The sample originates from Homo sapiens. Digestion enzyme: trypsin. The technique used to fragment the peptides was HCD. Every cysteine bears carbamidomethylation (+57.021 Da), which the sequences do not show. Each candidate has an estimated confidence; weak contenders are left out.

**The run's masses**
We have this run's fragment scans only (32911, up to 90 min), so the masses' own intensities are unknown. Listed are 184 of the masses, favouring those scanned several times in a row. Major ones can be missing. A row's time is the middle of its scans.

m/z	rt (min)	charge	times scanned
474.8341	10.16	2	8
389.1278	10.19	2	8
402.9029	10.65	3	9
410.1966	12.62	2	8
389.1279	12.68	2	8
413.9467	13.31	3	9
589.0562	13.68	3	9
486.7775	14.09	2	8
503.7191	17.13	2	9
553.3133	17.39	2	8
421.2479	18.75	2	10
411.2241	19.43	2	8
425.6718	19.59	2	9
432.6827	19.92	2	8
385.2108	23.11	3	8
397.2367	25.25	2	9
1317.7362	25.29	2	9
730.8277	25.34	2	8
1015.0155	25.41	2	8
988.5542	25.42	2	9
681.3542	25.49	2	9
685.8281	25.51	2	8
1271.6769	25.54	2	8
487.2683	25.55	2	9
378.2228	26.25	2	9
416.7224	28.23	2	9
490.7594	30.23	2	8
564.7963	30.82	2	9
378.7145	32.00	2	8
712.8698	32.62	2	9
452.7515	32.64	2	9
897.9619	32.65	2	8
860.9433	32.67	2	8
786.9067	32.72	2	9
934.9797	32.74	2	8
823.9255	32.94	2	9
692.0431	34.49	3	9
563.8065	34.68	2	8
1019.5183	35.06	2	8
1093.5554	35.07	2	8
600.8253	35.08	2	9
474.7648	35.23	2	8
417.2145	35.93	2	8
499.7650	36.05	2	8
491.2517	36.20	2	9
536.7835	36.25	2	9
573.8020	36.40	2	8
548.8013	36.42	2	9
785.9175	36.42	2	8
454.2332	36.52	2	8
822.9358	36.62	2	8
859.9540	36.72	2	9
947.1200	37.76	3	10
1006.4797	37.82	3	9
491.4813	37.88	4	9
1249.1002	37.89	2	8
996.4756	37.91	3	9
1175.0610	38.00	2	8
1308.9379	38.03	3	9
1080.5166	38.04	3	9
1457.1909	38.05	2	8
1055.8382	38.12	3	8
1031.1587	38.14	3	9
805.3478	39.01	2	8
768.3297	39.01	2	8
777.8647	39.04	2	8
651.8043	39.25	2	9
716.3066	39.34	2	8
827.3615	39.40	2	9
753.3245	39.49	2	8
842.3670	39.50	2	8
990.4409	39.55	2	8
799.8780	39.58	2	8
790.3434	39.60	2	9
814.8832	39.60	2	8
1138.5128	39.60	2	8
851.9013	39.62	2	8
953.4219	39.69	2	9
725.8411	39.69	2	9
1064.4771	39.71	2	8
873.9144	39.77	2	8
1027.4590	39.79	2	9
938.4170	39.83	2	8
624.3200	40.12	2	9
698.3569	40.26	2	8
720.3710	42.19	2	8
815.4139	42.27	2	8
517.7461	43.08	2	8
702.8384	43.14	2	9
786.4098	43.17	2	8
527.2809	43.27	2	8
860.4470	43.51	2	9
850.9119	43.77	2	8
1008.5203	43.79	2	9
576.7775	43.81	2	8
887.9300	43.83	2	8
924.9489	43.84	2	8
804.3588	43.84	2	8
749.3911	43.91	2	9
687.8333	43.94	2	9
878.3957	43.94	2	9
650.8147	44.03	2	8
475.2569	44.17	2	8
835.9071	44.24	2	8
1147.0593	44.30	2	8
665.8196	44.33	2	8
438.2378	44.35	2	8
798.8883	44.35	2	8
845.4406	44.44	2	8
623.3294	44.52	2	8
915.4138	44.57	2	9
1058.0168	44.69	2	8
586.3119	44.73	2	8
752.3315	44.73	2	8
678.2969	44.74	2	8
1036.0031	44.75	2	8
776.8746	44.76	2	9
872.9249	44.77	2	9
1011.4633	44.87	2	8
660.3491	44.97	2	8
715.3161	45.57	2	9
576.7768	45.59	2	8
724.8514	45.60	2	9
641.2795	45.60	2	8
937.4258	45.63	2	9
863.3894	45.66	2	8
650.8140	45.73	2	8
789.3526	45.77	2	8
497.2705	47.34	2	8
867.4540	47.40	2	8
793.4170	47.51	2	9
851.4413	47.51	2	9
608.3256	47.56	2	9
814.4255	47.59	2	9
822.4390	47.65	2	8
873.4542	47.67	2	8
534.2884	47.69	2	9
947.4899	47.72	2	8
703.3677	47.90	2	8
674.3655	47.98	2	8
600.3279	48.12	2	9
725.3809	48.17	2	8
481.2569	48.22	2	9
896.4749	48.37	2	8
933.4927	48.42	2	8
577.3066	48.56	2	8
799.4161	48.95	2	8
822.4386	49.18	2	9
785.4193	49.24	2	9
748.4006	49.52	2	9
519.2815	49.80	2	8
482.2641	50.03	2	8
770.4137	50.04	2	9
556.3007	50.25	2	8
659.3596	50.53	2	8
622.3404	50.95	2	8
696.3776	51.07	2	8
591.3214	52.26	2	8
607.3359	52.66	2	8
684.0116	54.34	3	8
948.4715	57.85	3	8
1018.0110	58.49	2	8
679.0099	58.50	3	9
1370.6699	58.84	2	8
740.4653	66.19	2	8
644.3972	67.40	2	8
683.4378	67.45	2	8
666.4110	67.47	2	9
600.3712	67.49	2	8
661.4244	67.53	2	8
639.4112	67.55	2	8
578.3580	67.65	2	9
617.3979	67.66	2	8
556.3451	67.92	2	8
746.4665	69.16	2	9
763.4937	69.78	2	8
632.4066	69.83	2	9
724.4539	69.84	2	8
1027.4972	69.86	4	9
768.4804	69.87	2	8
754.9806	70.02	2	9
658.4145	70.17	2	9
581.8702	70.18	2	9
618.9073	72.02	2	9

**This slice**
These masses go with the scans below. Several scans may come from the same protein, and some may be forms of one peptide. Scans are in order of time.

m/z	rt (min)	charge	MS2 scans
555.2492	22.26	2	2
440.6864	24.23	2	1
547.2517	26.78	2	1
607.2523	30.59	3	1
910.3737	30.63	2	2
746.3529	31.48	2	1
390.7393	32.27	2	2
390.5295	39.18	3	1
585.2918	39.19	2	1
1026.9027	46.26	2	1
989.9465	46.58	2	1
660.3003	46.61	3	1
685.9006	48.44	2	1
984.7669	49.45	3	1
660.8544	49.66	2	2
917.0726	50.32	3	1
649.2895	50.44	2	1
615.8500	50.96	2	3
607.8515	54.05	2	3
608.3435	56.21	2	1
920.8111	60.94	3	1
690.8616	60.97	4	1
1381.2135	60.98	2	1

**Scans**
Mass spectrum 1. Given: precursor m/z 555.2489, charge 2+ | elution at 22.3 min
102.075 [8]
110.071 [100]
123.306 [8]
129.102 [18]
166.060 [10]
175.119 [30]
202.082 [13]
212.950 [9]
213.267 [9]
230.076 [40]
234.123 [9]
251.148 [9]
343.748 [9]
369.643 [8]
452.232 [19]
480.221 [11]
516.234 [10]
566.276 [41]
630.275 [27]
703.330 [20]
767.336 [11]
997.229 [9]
Peak identities: 175.119 = y1 +R, 516.234 = y4 +GM(ox)H, 630.275 = y5 +N, 767.336 = y6 +H, 230.076 = b2 +ND, 480.221 = b4 +LH, 566.276 = y5-CH4SO, 202.082 = a2, 251.148 = internal LH, 110.071 = imm(H)
Candidates:
* NDLHNGM(ox)HR - 99%

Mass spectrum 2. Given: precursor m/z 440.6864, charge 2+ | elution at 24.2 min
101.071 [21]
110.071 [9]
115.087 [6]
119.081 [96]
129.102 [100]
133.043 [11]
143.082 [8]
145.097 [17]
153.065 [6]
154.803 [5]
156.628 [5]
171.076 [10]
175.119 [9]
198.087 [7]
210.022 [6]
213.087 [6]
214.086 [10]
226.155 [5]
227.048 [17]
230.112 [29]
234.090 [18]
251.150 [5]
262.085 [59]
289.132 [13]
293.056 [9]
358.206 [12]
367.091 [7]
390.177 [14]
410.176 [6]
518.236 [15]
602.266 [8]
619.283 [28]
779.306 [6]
Peak identities: 230.112 = y2 +PN, 358.206 = y3 +K, 518.236 = y4 +C, 619.283 = y5 +T, 779.306 = y6 +C, 262.085 = b2 +TC, 213.087 = y2-NH3, 234.090 = a2, 390.177 = internal TCK, 133.043 = imm(C(cam))
Candidates:
* TCTCKPN - 99%

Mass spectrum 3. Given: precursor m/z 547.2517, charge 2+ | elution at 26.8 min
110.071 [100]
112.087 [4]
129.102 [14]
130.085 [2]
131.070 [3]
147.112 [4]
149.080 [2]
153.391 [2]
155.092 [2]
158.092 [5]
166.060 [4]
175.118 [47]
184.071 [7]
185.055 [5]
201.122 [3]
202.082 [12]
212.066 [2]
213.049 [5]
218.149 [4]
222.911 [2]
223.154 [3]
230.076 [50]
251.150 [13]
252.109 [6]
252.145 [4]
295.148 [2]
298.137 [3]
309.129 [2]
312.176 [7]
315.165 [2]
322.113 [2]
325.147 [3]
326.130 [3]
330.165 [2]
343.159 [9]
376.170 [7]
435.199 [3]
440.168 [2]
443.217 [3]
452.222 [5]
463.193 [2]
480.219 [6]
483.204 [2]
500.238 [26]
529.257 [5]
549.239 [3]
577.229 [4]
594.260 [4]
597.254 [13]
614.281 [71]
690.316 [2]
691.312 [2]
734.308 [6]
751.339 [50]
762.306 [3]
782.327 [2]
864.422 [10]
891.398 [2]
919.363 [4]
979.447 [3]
Relative to scan 1, the neutral mass is about 15.99 Da lighter. Shared peaks include scan 1's b2, b4 and y1. Shifted by that mass: scan 1's y4 to 500.238, y5 to 614.281, y6 to 751.339.
Peak identities: 175.118 = y1 +R, 312.176 = y2 +H, 443.217 = y3 +M, 500.238 = y4 +G, 614.281 = y5 +N, 751.339 = y6 +H, 376.170 = y6++, 864.422 = y7 +L, 979.447 = y8 +D, 230.076 = b2 +ND, 343.159 = b3 +L, 480.219 = b4 +H, 594.260 = b5 +N, 782.327 = b7 +GM, 158.092 = y1-NH3, 295.148 = y2-NH3, 597.254 = y5-NH3, 734.308 = y6-NH3, 212.066 = b2-H2O, 213.049 = b2-NH3, 325.147 = b3-H2O, 326.130 = b3-NH3, 463.193 = b4-NH3, 577.229 = b5-NH3, 202.082 = a2, 315.165 = a3, 452.222 = a4, 223.154 = internal LH-CO, 251.150 = internal LH, 252.109 = internal HN, 309.129 = internal HNG, 440.168 = internal HNGM, 110.071 = imm(H), 112.087 = imm(R-NH3)
Candidates:
* NDLHNGMHR - 99%

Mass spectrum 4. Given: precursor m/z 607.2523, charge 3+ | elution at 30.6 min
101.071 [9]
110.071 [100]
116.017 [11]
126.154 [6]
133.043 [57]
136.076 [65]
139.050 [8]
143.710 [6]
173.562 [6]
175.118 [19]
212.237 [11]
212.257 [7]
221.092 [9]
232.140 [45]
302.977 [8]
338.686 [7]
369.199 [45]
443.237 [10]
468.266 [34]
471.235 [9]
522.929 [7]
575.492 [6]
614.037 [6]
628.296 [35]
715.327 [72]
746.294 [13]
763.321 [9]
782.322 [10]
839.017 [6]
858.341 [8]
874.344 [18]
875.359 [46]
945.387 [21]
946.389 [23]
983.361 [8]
Peak identities: 175.118 = y1 +R, 232.140 = y2 +G, 369.199 = y3 +H, 468.266 = y4 +V, 628.296 = y5 +C, 715.327 = y6 +S, 875.359 = y7 +C, 946.389 = y8 +A, 221.092 = b2 +YG, 471.235 = b4 +IH, 746.294 = b6 +CD, 874.344 = b7 +Q, 945.387 = b8 +A, 858.341 = y7-NH3, 443.237 = a4, 101.071 = imm(Q), 110.071 = imm(H), 133.043 = imm(C(cam)), 136.076 = imm(Y)
Candidates:
* YGIHCDQACSCVHGR - 99%

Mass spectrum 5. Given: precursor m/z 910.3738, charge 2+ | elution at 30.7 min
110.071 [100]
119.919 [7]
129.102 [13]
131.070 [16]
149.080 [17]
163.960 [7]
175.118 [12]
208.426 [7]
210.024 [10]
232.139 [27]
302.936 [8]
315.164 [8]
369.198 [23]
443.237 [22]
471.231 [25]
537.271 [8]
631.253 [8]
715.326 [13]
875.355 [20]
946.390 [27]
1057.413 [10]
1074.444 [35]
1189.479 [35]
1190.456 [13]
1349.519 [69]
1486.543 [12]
The same neutral mass as scan 4, in a different charge state and at about the same time. The peaks in common include scan 4's b4, y1, y2, y3, y6, y7 and y8.
Peak identities: 175.118 = y1 +R, 232.139 = y2 +G, 369.198 = y3 +H, 715.326 = y6 +SCV, 875.355 = y7 +C, 946.390 = y8 +A, 1074.444 = y9 +Q, 1189.479 = y10 +D, 1349.519 = y11 +C, 471.231 = b4, 1057.413 = y9-NH3, 443.237 = a4, 110.071 = imm(H)
Candidates:
* YGIHCDQACSCVHGR - 99%

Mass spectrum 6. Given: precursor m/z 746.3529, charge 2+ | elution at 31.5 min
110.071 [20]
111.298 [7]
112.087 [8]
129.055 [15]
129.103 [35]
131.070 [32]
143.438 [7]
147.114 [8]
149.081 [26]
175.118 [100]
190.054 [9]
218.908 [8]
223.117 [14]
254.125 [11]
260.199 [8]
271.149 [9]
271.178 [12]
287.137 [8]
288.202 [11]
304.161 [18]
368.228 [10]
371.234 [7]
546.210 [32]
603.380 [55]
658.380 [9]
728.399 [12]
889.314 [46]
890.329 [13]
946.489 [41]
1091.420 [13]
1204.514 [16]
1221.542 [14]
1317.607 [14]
Peak identities: 175.118 = y1 +R, 288.202 = y2 +I, 603.380 = y5 +TTI, 946.489 = y8 +NND, 1221.542 = y10 +CD, 271.149 = b2 +NR, 546.210 = b4 +CD, 889.314 = b7 +NND, 1091.420 = b9 +TT, 1204.514 = b10 +I, 1317.607 = b11 +I, 271.178 = y2-NH3, 254.125 = b2-NH3, 112.087 = imm(R-NH3)
Candidates:
* NRCDNNDTTIIR - 99%

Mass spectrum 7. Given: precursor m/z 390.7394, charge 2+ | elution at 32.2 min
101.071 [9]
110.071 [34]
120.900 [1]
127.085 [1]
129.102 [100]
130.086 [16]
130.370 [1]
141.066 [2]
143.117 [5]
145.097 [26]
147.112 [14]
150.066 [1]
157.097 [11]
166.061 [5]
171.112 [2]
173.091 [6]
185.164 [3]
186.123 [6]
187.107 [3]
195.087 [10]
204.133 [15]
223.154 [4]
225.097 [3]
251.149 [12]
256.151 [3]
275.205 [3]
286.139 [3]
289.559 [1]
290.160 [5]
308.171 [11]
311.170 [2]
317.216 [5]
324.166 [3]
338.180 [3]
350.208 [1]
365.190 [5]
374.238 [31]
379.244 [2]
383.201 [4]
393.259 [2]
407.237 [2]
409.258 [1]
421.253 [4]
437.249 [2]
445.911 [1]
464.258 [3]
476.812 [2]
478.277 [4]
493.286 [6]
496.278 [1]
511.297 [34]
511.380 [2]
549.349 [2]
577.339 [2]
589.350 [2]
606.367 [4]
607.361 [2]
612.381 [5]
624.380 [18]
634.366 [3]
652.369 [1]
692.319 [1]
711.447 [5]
Peak identities: 147.112 = y1 +K, 204.133 = y2 +G, 317.216 = y3 +L, 374.238 = y4 +G, 511.297 = y5 +H, 256.151 = y5++, 624.380 = y6 +I, 157.097 = b2 +GV, 407.237 = b4 +IH, 464.258 = b5 +G, 577.339 = b6 +L, 634.366 = b7 +G, 130.086 = y1-NH3, 186.123 = y2-H2O, 187.107 = y2-NH3, 129.102 = a2, 379.244 = a4, 549.349 = a6, 606.367 = a7, 143.117 = internal GL-CO, 171.112 = internal GL, 195.087 = internal HG, 223.154 = internal IH-CO, 251.149 = internal IH, 308.171 = internal IHG, 365.190 = internal HGLG, 421.253 = internal IHGL, 110.071 = imm(H)
Candidates:
* GVIHGLGK - 99%

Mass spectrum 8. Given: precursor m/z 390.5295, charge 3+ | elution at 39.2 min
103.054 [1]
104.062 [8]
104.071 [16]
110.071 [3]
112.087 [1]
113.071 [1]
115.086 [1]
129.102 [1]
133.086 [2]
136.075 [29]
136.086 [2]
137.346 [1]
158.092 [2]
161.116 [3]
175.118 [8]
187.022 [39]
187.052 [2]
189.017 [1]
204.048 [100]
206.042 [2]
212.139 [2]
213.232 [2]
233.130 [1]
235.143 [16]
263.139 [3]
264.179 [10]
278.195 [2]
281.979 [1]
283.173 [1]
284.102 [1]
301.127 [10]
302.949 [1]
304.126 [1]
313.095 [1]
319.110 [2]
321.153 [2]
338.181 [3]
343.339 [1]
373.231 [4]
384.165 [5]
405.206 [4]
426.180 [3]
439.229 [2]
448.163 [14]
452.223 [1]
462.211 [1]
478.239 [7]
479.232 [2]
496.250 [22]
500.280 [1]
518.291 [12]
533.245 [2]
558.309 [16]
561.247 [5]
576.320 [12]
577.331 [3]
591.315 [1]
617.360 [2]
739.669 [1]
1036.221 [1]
Peak identities: 175.118 = y1 +R, 338.181 = y2 +Y, 439.229 = y3 +T, 496.250 = y4 +G, 301.127 = b2 +YH, 448.163 = b3 +M(ox), 561.247 = b4 +L, 158.092 = y1-NH3, 321.153 = y2-NH3, 478.239 = y4-H2O, 384.165 = b3-CH4SO, 110.071 = imm(H), 112.087 = imm(R-NH3), 136.075 = imm(Y)
Candidates:
* YHM(ox)LLGTYR - 99%

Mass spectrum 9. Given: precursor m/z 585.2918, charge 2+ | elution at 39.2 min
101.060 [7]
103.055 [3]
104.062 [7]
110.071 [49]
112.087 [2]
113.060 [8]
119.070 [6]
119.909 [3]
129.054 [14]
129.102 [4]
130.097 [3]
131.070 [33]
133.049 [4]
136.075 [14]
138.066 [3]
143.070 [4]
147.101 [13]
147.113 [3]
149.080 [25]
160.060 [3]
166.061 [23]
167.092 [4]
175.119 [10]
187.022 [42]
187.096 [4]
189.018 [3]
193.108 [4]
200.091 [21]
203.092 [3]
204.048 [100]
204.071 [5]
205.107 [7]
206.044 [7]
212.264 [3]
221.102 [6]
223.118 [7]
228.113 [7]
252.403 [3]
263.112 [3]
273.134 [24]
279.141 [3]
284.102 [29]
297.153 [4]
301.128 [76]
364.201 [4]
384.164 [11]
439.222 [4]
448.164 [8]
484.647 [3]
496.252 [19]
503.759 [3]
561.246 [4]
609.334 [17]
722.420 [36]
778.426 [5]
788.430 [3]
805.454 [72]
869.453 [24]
The same neutral mass as scan 8, in a different charge state and at about the same time. The peaks in common include that scan's b2, b3, b4, y1 and y4.
Peak identities: 175.119 = y1 +R, 496.252 = y4 +GTY, 609.334 = y5 +L, 722.420 = y6 +L, 869.453 = y7 +M(ox), 503.759 = y8++ +H, 301.128 = b2 +YH, 448.164 = b3 +M(ox), 561.246 = b4 +L, 805.454 = y7-CH4SO, 384.164 = b3-CH4SO, 273.134 = a2, 110.071 = imm(H), 112.087 = imm(R-NH3), 136.075 = imm(Y)
Candidates:
* YHM(ox)LLGTYR - 99%

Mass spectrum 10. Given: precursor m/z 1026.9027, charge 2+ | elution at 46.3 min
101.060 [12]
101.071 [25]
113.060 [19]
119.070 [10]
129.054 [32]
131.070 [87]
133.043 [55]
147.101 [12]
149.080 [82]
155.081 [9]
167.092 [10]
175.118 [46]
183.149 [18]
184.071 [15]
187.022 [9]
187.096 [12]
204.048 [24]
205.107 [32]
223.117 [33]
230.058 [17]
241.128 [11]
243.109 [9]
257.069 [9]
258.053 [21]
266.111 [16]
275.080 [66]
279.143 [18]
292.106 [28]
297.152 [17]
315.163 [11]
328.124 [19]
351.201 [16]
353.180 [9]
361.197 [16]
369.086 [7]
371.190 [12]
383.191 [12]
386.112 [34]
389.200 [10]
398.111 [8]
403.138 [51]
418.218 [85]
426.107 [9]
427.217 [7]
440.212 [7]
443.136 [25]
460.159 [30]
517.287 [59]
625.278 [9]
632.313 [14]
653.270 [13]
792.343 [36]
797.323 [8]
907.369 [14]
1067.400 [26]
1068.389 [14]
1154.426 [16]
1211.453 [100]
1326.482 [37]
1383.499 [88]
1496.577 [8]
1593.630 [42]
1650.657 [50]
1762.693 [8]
Peak identities: 175.118 = y1 +R, 361.197 = y2 +W, 418.218 = y3 +G, 517.287 = y4 +V, 632.313 = y5 +D, 792.343 = y6 +C, 907.369 = y7 +D, 1067.400 = y8 +C, 1154.426 = y9 +S, 1211.453 = y10 +G, 1326.482 = y11 +D, 1383.499 = y12 +G, 1496.577 = y13 +L, 1593.630 = y14 +P, 797.323 = y14++, 1650.657 = y15 +G, 275.080 = b2 +CN, 403.138 = b3 +Q, 460.159 = b4 +G, 257.069 = b2-H2O, 258.053 = b2-NH3, 386.112 = b3-NH3, 443.136 = b4-NH3, 653.270 = b6-NH3, 133.043 = a1, 155.081 = internal GP, 243.109 = internal NQ, 383.191 = internal PLGD, 440.212 = internal PLGDG, 101.071 = imm(Q)
Candidates:
* CNQGPLGDGSCDCDVGWR - 99%

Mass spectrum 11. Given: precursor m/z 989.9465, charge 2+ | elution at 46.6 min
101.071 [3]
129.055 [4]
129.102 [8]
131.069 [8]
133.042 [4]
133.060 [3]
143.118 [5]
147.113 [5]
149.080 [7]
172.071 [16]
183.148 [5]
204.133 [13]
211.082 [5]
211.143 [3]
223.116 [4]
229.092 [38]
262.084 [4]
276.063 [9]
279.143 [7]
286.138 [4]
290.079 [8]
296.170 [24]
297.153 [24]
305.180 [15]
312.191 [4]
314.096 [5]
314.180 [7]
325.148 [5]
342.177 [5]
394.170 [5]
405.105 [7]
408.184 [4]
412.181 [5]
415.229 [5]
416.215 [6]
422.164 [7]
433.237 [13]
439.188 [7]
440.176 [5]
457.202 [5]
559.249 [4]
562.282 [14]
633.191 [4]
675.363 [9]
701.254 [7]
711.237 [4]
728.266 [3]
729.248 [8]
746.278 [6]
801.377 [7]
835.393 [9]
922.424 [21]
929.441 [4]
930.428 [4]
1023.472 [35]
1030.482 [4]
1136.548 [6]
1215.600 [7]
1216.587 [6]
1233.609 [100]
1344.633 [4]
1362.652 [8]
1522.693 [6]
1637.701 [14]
Peak identities: 147.113 = y1 +K, 204.133 = y2 +G, 305.180 = y3 +T, 433.237 = y4 +Q, 562.282 = y5 +E, 675.363 = y6 +L, 835.393 = y7 +C, 922.424 = y8 +S, 1023.472 = y9 +T, 1136.548 = y10 +I, 1233.609 = y11 +P, 1362.652 = y12 +E, 1522.693 = y13 +C, 1637.701 = y14 +D, 172.071 = b2 +GN, 229.092 = b3 +G, 342.177 = b4 +I, 457.202 = b5 +D, 746.278 = b7 +CE, 129.102 = y1-H2O, 415.229 = y4-H2O, 416.215 = y4-NH3, 1215.600 = y11-H2O, 1216.587 = y11-NH3, 1344.633 = y12-H2O, 211.082 = b3-H2O, 325.148 = b4-NH3, 439.188 = b5-H2O, 440.176 = b5-NH3, 728.266 = b7-H2O, 729.248 = b7-NH3, 314.180 = a4, 183.148 = internal PI-CO, 211.143 = internal PI, 262.084 = internal CE-CO, 276.063 = internal DC, 286.138 = internal GID, 290.079 = internal CE, 312.191 = internal PIT, 405.105 = internal DCE, 559.249 = internal PITSC, 101.071 = imm(Q), 133.042 = imm(C(cam))
Candidates:
* GNGIDCEPITSCLEQTGK - 99%

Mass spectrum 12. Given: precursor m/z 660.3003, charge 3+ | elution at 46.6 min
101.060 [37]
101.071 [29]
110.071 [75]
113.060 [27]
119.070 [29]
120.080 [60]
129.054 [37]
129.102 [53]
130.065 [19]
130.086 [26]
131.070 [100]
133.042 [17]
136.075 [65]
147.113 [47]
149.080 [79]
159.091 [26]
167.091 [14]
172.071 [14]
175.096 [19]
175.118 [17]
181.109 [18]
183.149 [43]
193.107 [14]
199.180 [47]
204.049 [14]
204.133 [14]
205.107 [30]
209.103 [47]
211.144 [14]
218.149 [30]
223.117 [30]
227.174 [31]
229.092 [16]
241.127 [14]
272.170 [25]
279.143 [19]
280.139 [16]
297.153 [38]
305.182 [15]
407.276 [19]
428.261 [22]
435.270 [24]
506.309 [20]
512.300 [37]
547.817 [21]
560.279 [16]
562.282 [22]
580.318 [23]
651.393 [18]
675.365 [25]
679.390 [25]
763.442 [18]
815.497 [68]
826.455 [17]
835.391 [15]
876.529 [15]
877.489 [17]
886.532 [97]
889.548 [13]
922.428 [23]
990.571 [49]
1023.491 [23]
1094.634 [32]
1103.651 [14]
Same neutral mass as scan 11, in a different charge state and at about the same time. The peaks in common include scan 11's y1, y2, y3, y5, y6, y7, y8 and y9.
Peak identities: 147.113 = y1 +K, 204.133 = y2 +G, 305.182 = y3 +T, 562.282 = y5 +EQ, 675.365 = y6 +L, 835.391 = y7 +C, 922.428 = y8 +S, 1023.491 = y9 +T, 172.071 = b2 +GN, 229.092 = b3 +G, 129.102 = y1-H2O, 130.086 = y1-NH3, 560.279 = y10-NH3++, 101.071 = imm(Q), 133.042 = imm(C(cam))
Candidates:
* GNGIDCEPITSCLEQTGK - 90%
Further peaks fit a co-eluting peptide: LIAHAGSLLNLAK [z=2] - 218.149 = y2, 227.174 = b2, 435.270 = b4, 506.309 = b5, 763.442 = b8, 815.497 = y8, 876.529 = b9, 886.532 = y9, 990.571 = b10, 1094.634 = y11, 1103.651 = b11

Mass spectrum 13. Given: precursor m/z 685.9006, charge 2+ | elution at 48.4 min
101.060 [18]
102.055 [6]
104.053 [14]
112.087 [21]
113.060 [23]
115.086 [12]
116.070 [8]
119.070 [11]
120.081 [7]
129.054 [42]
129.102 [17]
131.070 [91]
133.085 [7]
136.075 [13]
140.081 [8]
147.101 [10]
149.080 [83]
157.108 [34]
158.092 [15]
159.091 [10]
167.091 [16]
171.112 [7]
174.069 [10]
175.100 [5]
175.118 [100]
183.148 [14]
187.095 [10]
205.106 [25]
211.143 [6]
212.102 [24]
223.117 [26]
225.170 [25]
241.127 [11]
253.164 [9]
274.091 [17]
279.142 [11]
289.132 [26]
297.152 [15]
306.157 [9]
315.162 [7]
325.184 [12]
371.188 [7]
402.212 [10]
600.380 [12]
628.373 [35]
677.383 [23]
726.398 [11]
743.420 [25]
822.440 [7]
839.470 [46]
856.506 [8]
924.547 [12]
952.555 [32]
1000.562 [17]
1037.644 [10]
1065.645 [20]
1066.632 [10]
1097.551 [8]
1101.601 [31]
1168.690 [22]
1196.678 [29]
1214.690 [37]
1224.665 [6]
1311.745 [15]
Peak identities: 175.118 = y1 +R, 306.157 = y2 +M, 743.420 = y6, 856.506 = y7 +L, 1000.562 = y9 +GS, 1101.601 = y10 +T, 1214.690 = y11 +L, 628.373 = b6, 839.470 = b8 +PN, 952.555 = b9 +L, 1065.645 = b10 +L, 1196.678 = b11 +M, 157.108 = y1-H2O, 158.092 = y1-NH3, 289.132 = y2-NH3, 402.212 = y3-NH3, 726.398 = y6-NH3, 253.164 = b2-NH3, 822.440 = b8-NH3, 600.380 = a6, 1037.644 = a10, 1168.690 = a11, 677.383 = p-NH3++, 325.184 = internal LPN, 104.053 = imm(M), 112.087 = imm(R-NH3)
Candidates:
* RLTGSLPNLLMR - 99%

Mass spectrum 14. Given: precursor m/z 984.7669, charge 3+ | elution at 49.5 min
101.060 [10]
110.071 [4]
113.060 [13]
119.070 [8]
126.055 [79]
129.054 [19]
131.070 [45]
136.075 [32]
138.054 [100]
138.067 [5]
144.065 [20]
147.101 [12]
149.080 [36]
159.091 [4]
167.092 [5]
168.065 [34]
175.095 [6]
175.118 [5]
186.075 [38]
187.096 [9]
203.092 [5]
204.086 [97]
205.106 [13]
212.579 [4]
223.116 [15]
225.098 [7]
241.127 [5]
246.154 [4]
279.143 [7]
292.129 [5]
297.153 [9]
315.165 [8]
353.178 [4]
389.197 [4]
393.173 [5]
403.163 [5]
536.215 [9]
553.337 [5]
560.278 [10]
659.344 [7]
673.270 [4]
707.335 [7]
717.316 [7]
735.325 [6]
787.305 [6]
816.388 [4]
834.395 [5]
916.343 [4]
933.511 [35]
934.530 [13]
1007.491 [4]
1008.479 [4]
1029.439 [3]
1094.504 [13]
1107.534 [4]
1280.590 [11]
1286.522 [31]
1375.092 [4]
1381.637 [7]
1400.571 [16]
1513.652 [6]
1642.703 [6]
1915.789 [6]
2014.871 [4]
Peak identities: 536.215 = y5, 673.270 = y6 +H, 787.305 = y7 +N, 916.343 = y8 +E, 1029.439 = y9 +L, 1286.522 = y11 +PC, 1400.571 = y12 +N, 1513.652 = y13 +I, 1642.703 = y14 +E, 1915.789 = y16 +CL, 2014.871 = y17 +V, 292.129 = b3 +AGY, 393.173 = b4 +T, 735.325 = b8, 834.395 = b9 +V, 1107.534 = b11 +CL, 717.316 = b8-H2O, 816.388 = b9-H2O, 707.335 = a8, 138.054 = ox HexNAc fragment, 144.065 = ox HexNAc fragment, 168.065 = ox HexNAc-2H2O, 186.075 = ox HexNAc-H2O, 204.086 = ox HexNAc, 1375.092 = Y0++, 403.163 = internal CLE, 110.071 = imm(H), 136.075 = imm(Y)
Candidates:
* AGYT(O-HexNAc1)GDGIVCLEINPCLENHGGCDK - 90%

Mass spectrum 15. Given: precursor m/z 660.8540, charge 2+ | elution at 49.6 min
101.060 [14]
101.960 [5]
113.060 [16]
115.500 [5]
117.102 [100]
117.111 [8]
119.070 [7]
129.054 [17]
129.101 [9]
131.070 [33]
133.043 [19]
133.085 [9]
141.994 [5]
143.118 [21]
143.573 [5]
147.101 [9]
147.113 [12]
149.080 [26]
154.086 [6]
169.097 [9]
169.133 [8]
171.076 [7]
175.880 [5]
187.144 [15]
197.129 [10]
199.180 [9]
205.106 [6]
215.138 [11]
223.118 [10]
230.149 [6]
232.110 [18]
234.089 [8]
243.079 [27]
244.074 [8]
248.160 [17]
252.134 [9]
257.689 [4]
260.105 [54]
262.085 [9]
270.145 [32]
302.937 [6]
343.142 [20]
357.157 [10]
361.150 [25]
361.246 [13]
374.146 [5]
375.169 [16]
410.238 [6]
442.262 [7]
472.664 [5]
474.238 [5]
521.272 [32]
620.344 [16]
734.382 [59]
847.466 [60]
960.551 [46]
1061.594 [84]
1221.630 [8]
Peak identities: 147.113 = y1 +K, 248.160 = y2 +T, 361.246 = y3 +L, 521.272 = y4 +C, 620.344 = y5 +V, 734.382 = y6 +N, 847.466 = y7 +I, 960.551 = y8 +L, 1061.594 = y9 +T, 1221.630 = y10 +C, 260.105 = b2 +VC, 361.150 = b3 +T, 474.238 = b4 +L, 129.101 = y1-H2O, 230.149 = y2-H2O, 343.142 = b3-H2O, 232.110 = a2, 187.144 = internal TL-CO, 197.129 = internal TL-H2O, 215.138 = internal TL, 234.089 = internal CT-CO, 244.074 = internal CT-H2O, 262.085 = internal CT, 357.157 = internal CTL-H2O, 374.146 = internal NVC, 375.169 = internal CTL, 442.262 = internal TLIN, 133.043 = imm(C(cam))
Candidates:
* VCTLINVCLTK - 99%

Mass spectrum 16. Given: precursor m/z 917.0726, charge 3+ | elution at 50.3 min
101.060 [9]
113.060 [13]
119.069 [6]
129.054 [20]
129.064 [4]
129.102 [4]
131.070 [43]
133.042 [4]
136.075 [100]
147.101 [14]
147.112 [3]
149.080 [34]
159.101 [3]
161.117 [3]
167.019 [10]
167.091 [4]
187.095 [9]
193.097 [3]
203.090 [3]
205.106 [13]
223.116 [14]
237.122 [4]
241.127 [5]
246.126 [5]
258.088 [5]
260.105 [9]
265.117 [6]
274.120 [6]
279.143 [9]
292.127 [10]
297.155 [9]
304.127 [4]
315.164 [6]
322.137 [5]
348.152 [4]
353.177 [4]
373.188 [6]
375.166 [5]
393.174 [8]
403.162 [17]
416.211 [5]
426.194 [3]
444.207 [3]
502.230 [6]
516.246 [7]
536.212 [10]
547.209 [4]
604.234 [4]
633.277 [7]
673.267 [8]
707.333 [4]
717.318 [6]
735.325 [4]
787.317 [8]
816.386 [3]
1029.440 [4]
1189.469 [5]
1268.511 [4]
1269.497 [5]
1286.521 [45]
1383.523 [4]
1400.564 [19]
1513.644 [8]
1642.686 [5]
Peak identities: 147.112 = y1 +K, 536.212 = y5, 673.267 = y6 +H, 787.317 = y7 +N, 1029.440 = y9 +LE, 1189.469 = y10 +C, 1286.521 = y11 +P, 1400.564 = y12 +N, 1513.644 = y13 +I, 1642.686 = y14 +E, 129.064 = b2 +AG, 292.127 = b3 +Y, 393.174 = b4 +T, 735.325 = b8, 129.102 = y1-H2O, 1268.511 = y11-H2O, 1269.497 = y11-NH3, 1383.523 = y12-NH3, 274.120 = b3-H2O, 375.166 = b4-H2O, 547.209 = b6-H2O, 604.234 = b7-H2O, 717.318 = b8-H2O, 816.386 = b9-H2O, 707.333 = a8, 237.122 = internal YT-CO, 258.088 = internal PC, 260.105 = internal VC, 265.117 = internal YT, 304.127 = internal GYT-H2O, 322.137 = internal GYT, 373.188 = internal IVC, 403.162 = internal CLE, 502.230 = internal VCLE, 516.246 = internal CLEI, 133.042 = imm(C(cam)), 136.075 = imm(Y)
Candidates:
* AGYTGDGIVCLEINPCLENHGGCDK - 99%

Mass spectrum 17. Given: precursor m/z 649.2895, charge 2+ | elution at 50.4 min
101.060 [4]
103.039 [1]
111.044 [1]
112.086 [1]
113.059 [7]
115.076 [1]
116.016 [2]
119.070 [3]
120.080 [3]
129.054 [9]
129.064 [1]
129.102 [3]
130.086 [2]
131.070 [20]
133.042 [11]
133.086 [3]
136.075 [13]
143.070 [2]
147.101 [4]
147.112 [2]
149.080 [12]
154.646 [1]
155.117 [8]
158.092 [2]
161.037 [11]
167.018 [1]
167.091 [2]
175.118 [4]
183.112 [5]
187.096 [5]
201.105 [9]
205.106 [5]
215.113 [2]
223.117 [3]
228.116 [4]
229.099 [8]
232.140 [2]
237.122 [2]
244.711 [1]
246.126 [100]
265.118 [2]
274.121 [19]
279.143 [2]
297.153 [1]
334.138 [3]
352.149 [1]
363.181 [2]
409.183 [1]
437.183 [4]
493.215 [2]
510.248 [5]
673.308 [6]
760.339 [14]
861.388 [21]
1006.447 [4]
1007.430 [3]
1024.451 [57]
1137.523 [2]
Peak identities: 175.118 = y1 +R, 232.140 = y2 +G, 363.181 = y3 +M, 510.248 = y4 +F, 673.308 = y5 +Y, 760.339 = y6 +S, 861.388 = y7 +T, 1024.451 = y8 +Y, 274.121 = b2 +CI, 437.183 = b3 +Y, 158.092 = y1-NH3, 215.113 = y2-NH3, 1006.447 = y8-H2O, 1007.430 = y8-NH3, 133.042 = a1, 246.126 = a2, 237.122 = internal YT-CO, 265.118 = internal YT, 334.138 = internal YTS-H2O, 352.149 = internal YTS, 112.086 = imm(R-NH3), 120.080 = imm(F), 136.075 = imm(Y)
Candidates:
* CIYTSYFMGR - 99%

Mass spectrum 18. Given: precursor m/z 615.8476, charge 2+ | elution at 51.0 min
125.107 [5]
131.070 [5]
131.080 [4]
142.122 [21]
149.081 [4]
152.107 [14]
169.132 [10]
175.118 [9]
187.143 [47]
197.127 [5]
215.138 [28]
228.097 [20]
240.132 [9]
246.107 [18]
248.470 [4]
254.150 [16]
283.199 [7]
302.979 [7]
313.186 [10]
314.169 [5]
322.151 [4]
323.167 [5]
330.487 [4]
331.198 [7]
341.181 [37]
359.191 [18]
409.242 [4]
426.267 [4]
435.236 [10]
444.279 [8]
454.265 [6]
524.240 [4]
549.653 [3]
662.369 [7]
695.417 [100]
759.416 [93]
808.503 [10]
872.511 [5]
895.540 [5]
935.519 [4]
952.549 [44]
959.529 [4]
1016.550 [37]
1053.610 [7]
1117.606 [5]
Peak identities: 175.118 = y1 +R, 322.151 = y2 +M(ox), 435.236 = y3 +L, 662.369 = y5 +NL, 759.416 = y6 +P, 959.529 = y8 +SL, 1016.550 = y9 +G, 1117.606 = y10 +T, 215.138 = b2 +LT, 359.191 = b4 +GS, 695.417 = y6-CH4SO, 808.503 = y7-CH4SO, 952.549 = y9-CH4SO, 197.127 = b2-H2O, 254.150 = b3-H2O, 341.181 = b4-H2O, 454.265 = b5-H2O, 187.143 = a2, 331.198 = a4, 228.097 = internal TGS-H2O, 246.107 = internal TGS
Candidates:
* LTGSLPNLLM(ox)R - 99%

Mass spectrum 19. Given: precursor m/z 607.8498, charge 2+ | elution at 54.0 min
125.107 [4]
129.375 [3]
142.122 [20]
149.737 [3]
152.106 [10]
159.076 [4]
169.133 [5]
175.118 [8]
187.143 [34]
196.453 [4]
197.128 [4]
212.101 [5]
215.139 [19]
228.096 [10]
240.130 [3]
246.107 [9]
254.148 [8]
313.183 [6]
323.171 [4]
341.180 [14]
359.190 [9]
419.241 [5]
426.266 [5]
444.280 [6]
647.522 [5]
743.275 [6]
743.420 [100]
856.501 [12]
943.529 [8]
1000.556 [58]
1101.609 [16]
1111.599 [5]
Against scan 18, this peptide measures about 16.00 Da lighter. The peaks in common include scan 18's b2, b4 and y1. Shifted by that mass: that scan's y3 to 419.241, y6 to 743.420, y8 to 943.529, y9 to 1000.556, y10 to 1101.609.
Peak identities: 175.118 = y1 +R, 419.241 = y3 +LM, 743.420 = y6 +PNL, 856.501 = y7 +L, 943.529 = y8 +S, 1000.556 = y9 +G, 1101.609 = y10 +T, 215.139 = b2 +LT, 359.190 = b4 +GS, 197.128 = b2-H2O, 254.148 = b3-H2O, 341.180 = b4-H2O, 187.143 = a2, 159.076 = internal TG, 212.101 = internal PN, 228.096 = internal TGS-H2O, 246.107 = internal TGS
Candidates:
* LTGSLPNLLMR - 99%

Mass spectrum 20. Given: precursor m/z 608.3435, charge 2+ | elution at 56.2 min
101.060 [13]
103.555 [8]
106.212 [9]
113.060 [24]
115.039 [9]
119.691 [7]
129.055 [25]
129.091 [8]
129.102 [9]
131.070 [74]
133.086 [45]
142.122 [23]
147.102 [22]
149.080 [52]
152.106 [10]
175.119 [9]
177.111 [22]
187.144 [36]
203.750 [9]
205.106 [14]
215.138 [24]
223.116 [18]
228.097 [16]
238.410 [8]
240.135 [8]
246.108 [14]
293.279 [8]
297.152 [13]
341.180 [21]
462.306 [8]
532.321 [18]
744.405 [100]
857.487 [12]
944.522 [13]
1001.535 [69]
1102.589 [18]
Compared with scan 19, this peptide measures about 0.99 Da heavier. Shared peaks include that scan's b2 and y1. Moved by the same mass: scan 19's y6 to 744.405, y7 to 857.487, y8 to 944.522, y9 to 1001.535, y10 to 1102.589.
Peak identities: 175.119 = y1 +R, 532.321 = y4 +LLM, 744.405 = y6 +PN(deam), 857.487 = y7 +L, 944.522 = y8 +S, 1001.535 = y9 +G, 1102.589 = y10 +T, 215.138 = b2 +LT, 341.180 = b4-H2O, 187.144 = a2, 228.097 = internal TGS-H2O, 246.108 = internal TGS
Candidates:
* LTGSLPN(deam)LLMR - 98%

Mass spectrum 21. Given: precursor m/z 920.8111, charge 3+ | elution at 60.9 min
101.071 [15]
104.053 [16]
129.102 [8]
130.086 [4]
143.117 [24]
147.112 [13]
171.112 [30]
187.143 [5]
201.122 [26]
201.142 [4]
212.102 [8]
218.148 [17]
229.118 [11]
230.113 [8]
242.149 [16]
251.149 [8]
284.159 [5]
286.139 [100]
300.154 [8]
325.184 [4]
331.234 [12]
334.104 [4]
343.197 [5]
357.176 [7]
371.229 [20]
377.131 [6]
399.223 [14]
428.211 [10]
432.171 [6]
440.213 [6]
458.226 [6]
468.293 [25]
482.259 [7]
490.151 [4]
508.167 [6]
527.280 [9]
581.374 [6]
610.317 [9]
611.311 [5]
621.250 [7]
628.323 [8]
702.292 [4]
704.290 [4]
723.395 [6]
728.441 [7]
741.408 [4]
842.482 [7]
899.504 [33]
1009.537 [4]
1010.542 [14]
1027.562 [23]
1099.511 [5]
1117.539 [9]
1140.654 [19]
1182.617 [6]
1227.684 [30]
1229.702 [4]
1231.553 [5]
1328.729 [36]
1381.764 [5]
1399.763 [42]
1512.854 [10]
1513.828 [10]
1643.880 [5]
Peak identities: 147.112 = y1 +K, 218.148 = y2 +A, 331.234 = y3 +L, 468.293 = y4 +H, 581.374 = y5 +L, 728.441 = y6 +F, 842.482 = y7 +N, 899.504 = y8 +G, 1027.562 = y9 +Q, 1140.654 = y10 +L, 1227.684 = y11 +S, 1328.729 = y12 +T, 1399.763 = y13 +A, 1512.854 = y14 +L, 1643.880 = y15 +M, 171.112 = b2 +VA, 286.139 = b3 +D, 399.223 = b4 +L, 527.280 = b5 +Q, 628.323 = b6 +T, 741.408 = b7 +L, 1117.539 = b11, 129.102 = y1-H2O, 130.086 = y1-NH3, 201.122 = y2-NH3, 1010.542 = y9-NH3, 1381.764 = y13-H2O, 610.317 = b6-H2O, 611.311 = b6-NH3, 723.395 = b7-H2O, 1099.511 = b11-H2O, 1231.553 = b12-NH3, 143.117 = a2, 371.229 = a4, 212.102 = internal QT-H2O, 229.118 = internal DL, 230.113 = internal QT, 242.149 = internal LQ, 251.149 = internal LH, 300.154 = internal ADL, 325.184 = internal LQT-H2O, 334.104 = internal SDM, 343.197 = internal LQT, 357.176 = internal DLQ, 377.131 = internal SSSD, 428.211 = internal ADLQ, 458.226 = internal DLQT, 101.071 = imm(Q), 104.053 = imm(M)
Candidates:
* VADLQTLSSSDMLATSLQGNFLHLAK - 99%

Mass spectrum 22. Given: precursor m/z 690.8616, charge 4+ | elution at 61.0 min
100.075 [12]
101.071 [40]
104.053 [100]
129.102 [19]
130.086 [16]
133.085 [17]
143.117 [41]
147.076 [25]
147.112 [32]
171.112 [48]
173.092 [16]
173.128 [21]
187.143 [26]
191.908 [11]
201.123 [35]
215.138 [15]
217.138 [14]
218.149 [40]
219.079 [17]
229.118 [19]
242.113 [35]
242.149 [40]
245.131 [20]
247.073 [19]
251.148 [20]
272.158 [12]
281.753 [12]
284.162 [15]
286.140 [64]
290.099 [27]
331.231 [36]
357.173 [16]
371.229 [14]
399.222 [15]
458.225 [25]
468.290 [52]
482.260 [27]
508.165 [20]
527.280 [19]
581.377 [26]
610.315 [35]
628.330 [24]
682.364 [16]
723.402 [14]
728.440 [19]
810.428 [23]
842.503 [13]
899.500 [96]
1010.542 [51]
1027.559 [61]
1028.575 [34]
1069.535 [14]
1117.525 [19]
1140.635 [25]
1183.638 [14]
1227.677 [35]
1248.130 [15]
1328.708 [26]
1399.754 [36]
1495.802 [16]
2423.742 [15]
The same neutral mass as scan 21, at another charge and at about the same time. Recurring here: scan 21's y5, y6, y8, y9, y10, y11, y12 and y13.
Peak identities: 147.112 = y1 +K, 218.149 = y2 +A, 331.231 = y3 +L, 468.290 = y4 +H, 581.377 = y5 +L, 728.440 = y6 +F, 899.500 = y8 +GN, 1027.559 = y9 +Q, 1140.635 = y10 +L, 1227.677 = y11 +S, 1328.708 = y12 +T, 1399.754 = y13 +A, 171.112 = b2 +VA, 286.140 = b3 +D, 399.222 = b4 +L, 527.280 = b5 +Q, 628.330 = b6 +T, 1117.525 = b11, 129.102 = y1-H2O, 130.086 = y1-NH3, 201.123 = y2-NH3, 1010.542 = y9-NH3, 1495.802 = y14-NH3, 610.315 = b6-H2O, 723.402 = b7-H2O, 810.428 = b8-H2O, 143.117 = a2, 371.229 = a4, 173.092 = internal AT, 187.143 = internal TL-CO, 215.138 = internal TL, 217.138 = internal ML-CO, 219.079 = internal DM-CO, 229.118 = internal DL, 242.149 = internal LQ, 245.131 = internal ML, 247.073 = internal DM, 251.148 = internal LH, 290.099 = internal SSD, 357.173 = internal DLQ, 458.225 = internal DLQT, 101.071 = imm(Q), 104.053 = imm(M)
Candidates:
* VADLQTLSSSDMLATSLQGNFLHLAK - 99%

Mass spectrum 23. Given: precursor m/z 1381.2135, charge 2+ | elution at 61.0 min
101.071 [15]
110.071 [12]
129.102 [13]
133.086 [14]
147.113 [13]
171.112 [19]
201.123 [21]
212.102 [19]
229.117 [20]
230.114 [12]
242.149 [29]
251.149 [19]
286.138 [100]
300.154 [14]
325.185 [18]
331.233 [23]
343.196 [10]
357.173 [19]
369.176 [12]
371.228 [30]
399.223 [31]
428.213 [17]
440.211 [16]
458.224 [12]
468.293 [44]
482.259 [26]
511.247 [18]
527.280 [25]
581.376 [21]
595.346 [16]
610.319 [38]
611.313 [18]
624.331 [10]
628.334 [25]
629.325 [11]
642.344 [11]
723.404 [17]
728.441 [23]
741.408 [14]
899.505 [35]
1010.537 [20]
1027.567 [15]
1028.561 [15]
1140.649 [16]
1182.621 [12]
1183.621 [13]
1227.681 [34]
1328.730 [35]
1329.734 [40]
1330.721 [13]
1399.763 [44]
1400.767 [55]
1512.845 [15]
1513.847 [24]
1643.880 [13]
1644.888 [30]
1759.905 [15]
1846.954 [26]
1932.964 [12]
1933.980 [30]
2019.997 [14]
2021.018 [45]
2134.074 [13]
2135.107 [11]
Peak identities: 147.113 = y1 +K, 331.233 = y3 +LA, 468.293 = y4 +H, 581.376 = y5 +L, 728.441 = y6 +F, 899.505 = y8 +GN, 1027.567 = y9 +Q, 1140.649 = y10 +L, 1227.681 = y11 +S, 1328.730 = y12 +T, 1399.763 = y13 +A, 1512.845 = y14 +L, 1643.880 = y15 +M, 1932.964 = y18 +SSD, 2019.997 = y19 +S, 171.112 = b2 +VA, 286.138 = b3 +D, 399.223 = b4 +L, 527.280 = b5 +Q, 628.334 = b6 +T, 741.408 = b7 +L, 129.102 = y1-H2O, 201.123 = y2-NH3, 1010.537 = y9-NH3, 610.319 = b6-H2O, 723.404 = b7-H2O, 371.228 = a4, 212.102 = internal QT-H2O, 229.117 = internal DL, 230.114 = internal QT, 242.149 = internal LQ, 251.149 = internal LH, 300.154 = internal ADL, 325.185 = internal LQT-H2O, 343.196 = internal LQT, 357.173 = internal DLQ, 428.213 = internal ADLQ, 458.224 = internal DLQT, 101.071 = imm(Q), 110.071 = imm(H), 1329.734 = y12 isotope, 1400.767 = y13 isotope, 1513.847 = y14 isotope, 1644.888 = y15 isotope, 1933.980 = y18 isotope, 2021.018 = y19 isotope
Candidates:
* VADLQTLSSSDMLATSLQGNFLHLAK with an M+1 precursor - 99%

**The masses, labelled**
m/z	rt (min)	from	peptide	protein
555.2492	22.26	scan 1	NDLHNGM(ox)HR	STAB2
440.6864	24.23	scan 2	TCTCKPN	STAB2
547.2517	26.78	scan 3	NDLHNGMHR	STAB2
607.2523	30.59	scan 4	YGIHCDQACSCVHGR	STAB2
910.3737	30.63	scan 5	YGIHCDQACSCVHGR	STAB2
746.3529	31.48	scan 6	NRCDNNDTTIIR	STAB2
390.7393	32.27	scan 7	GVIHGLGK	STAB2
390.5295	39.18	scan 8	YHM(ox)LLGTYR	STAB2
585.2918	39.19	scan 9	YHM(ox)LLGTYR	STAB2
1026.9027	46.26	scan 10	CNQGPLGDGSCDCDVGWR	STAB2
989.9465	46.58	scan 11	GNGIDCEPITSCLEQTGK	STAB2
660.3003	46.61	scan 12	GNGIDCEPITSCLEQTGK	STAB2
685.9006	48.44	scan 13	RLTGSLPNLLMR	STAB2
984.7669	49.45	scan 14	AGYT(O-HexNAc1)GDGIVCLEINPCLENHGGCDK	STAB2
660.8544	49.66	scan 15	VCTLINVCLTK	STAB2
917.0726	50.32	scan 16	AGYTGDGIVCLEINPCLENHGGCDK	STAB2
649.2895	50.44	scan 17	CIYTSYFMGR	STAB2
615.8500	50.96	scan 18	LTGSLPNLLM(ox)R	STAB2
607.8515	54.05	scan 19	LTGSLPNLLMR	STAB2
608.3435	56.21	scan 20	LTGSLPN(deam)LLMR	STAB2
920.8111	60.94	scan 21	VADLQTLSSSDMLATSLQGNFLHLAK	STAB2
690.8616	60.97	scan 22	VADLQTLSSSDMLATSLQGNFLHLAK	STAB2
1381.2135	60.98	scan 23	VADLQTLSSSDMLATSLQGNFLHLAK with an M+1 precursor	STAB2

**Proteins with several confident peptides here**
- Scans 1, 2, 3, 4, 5, 6, 7, 8, 9, 10, 11, 12, 13, 14, 15, 16, 17, 18, 19, 20, 21, 22 and 23: 14 peptides of Stabilin-2 (STAB2, Q8WWQ8). These scans cover residues 946-963, 1062-1096, 1132-1143, 1212-1220, 1256-1263, 1270-1281, 1307-1316, 1391-1423, 1502-1526, 1552-1562 and 1581-1587 of its 2551 residues.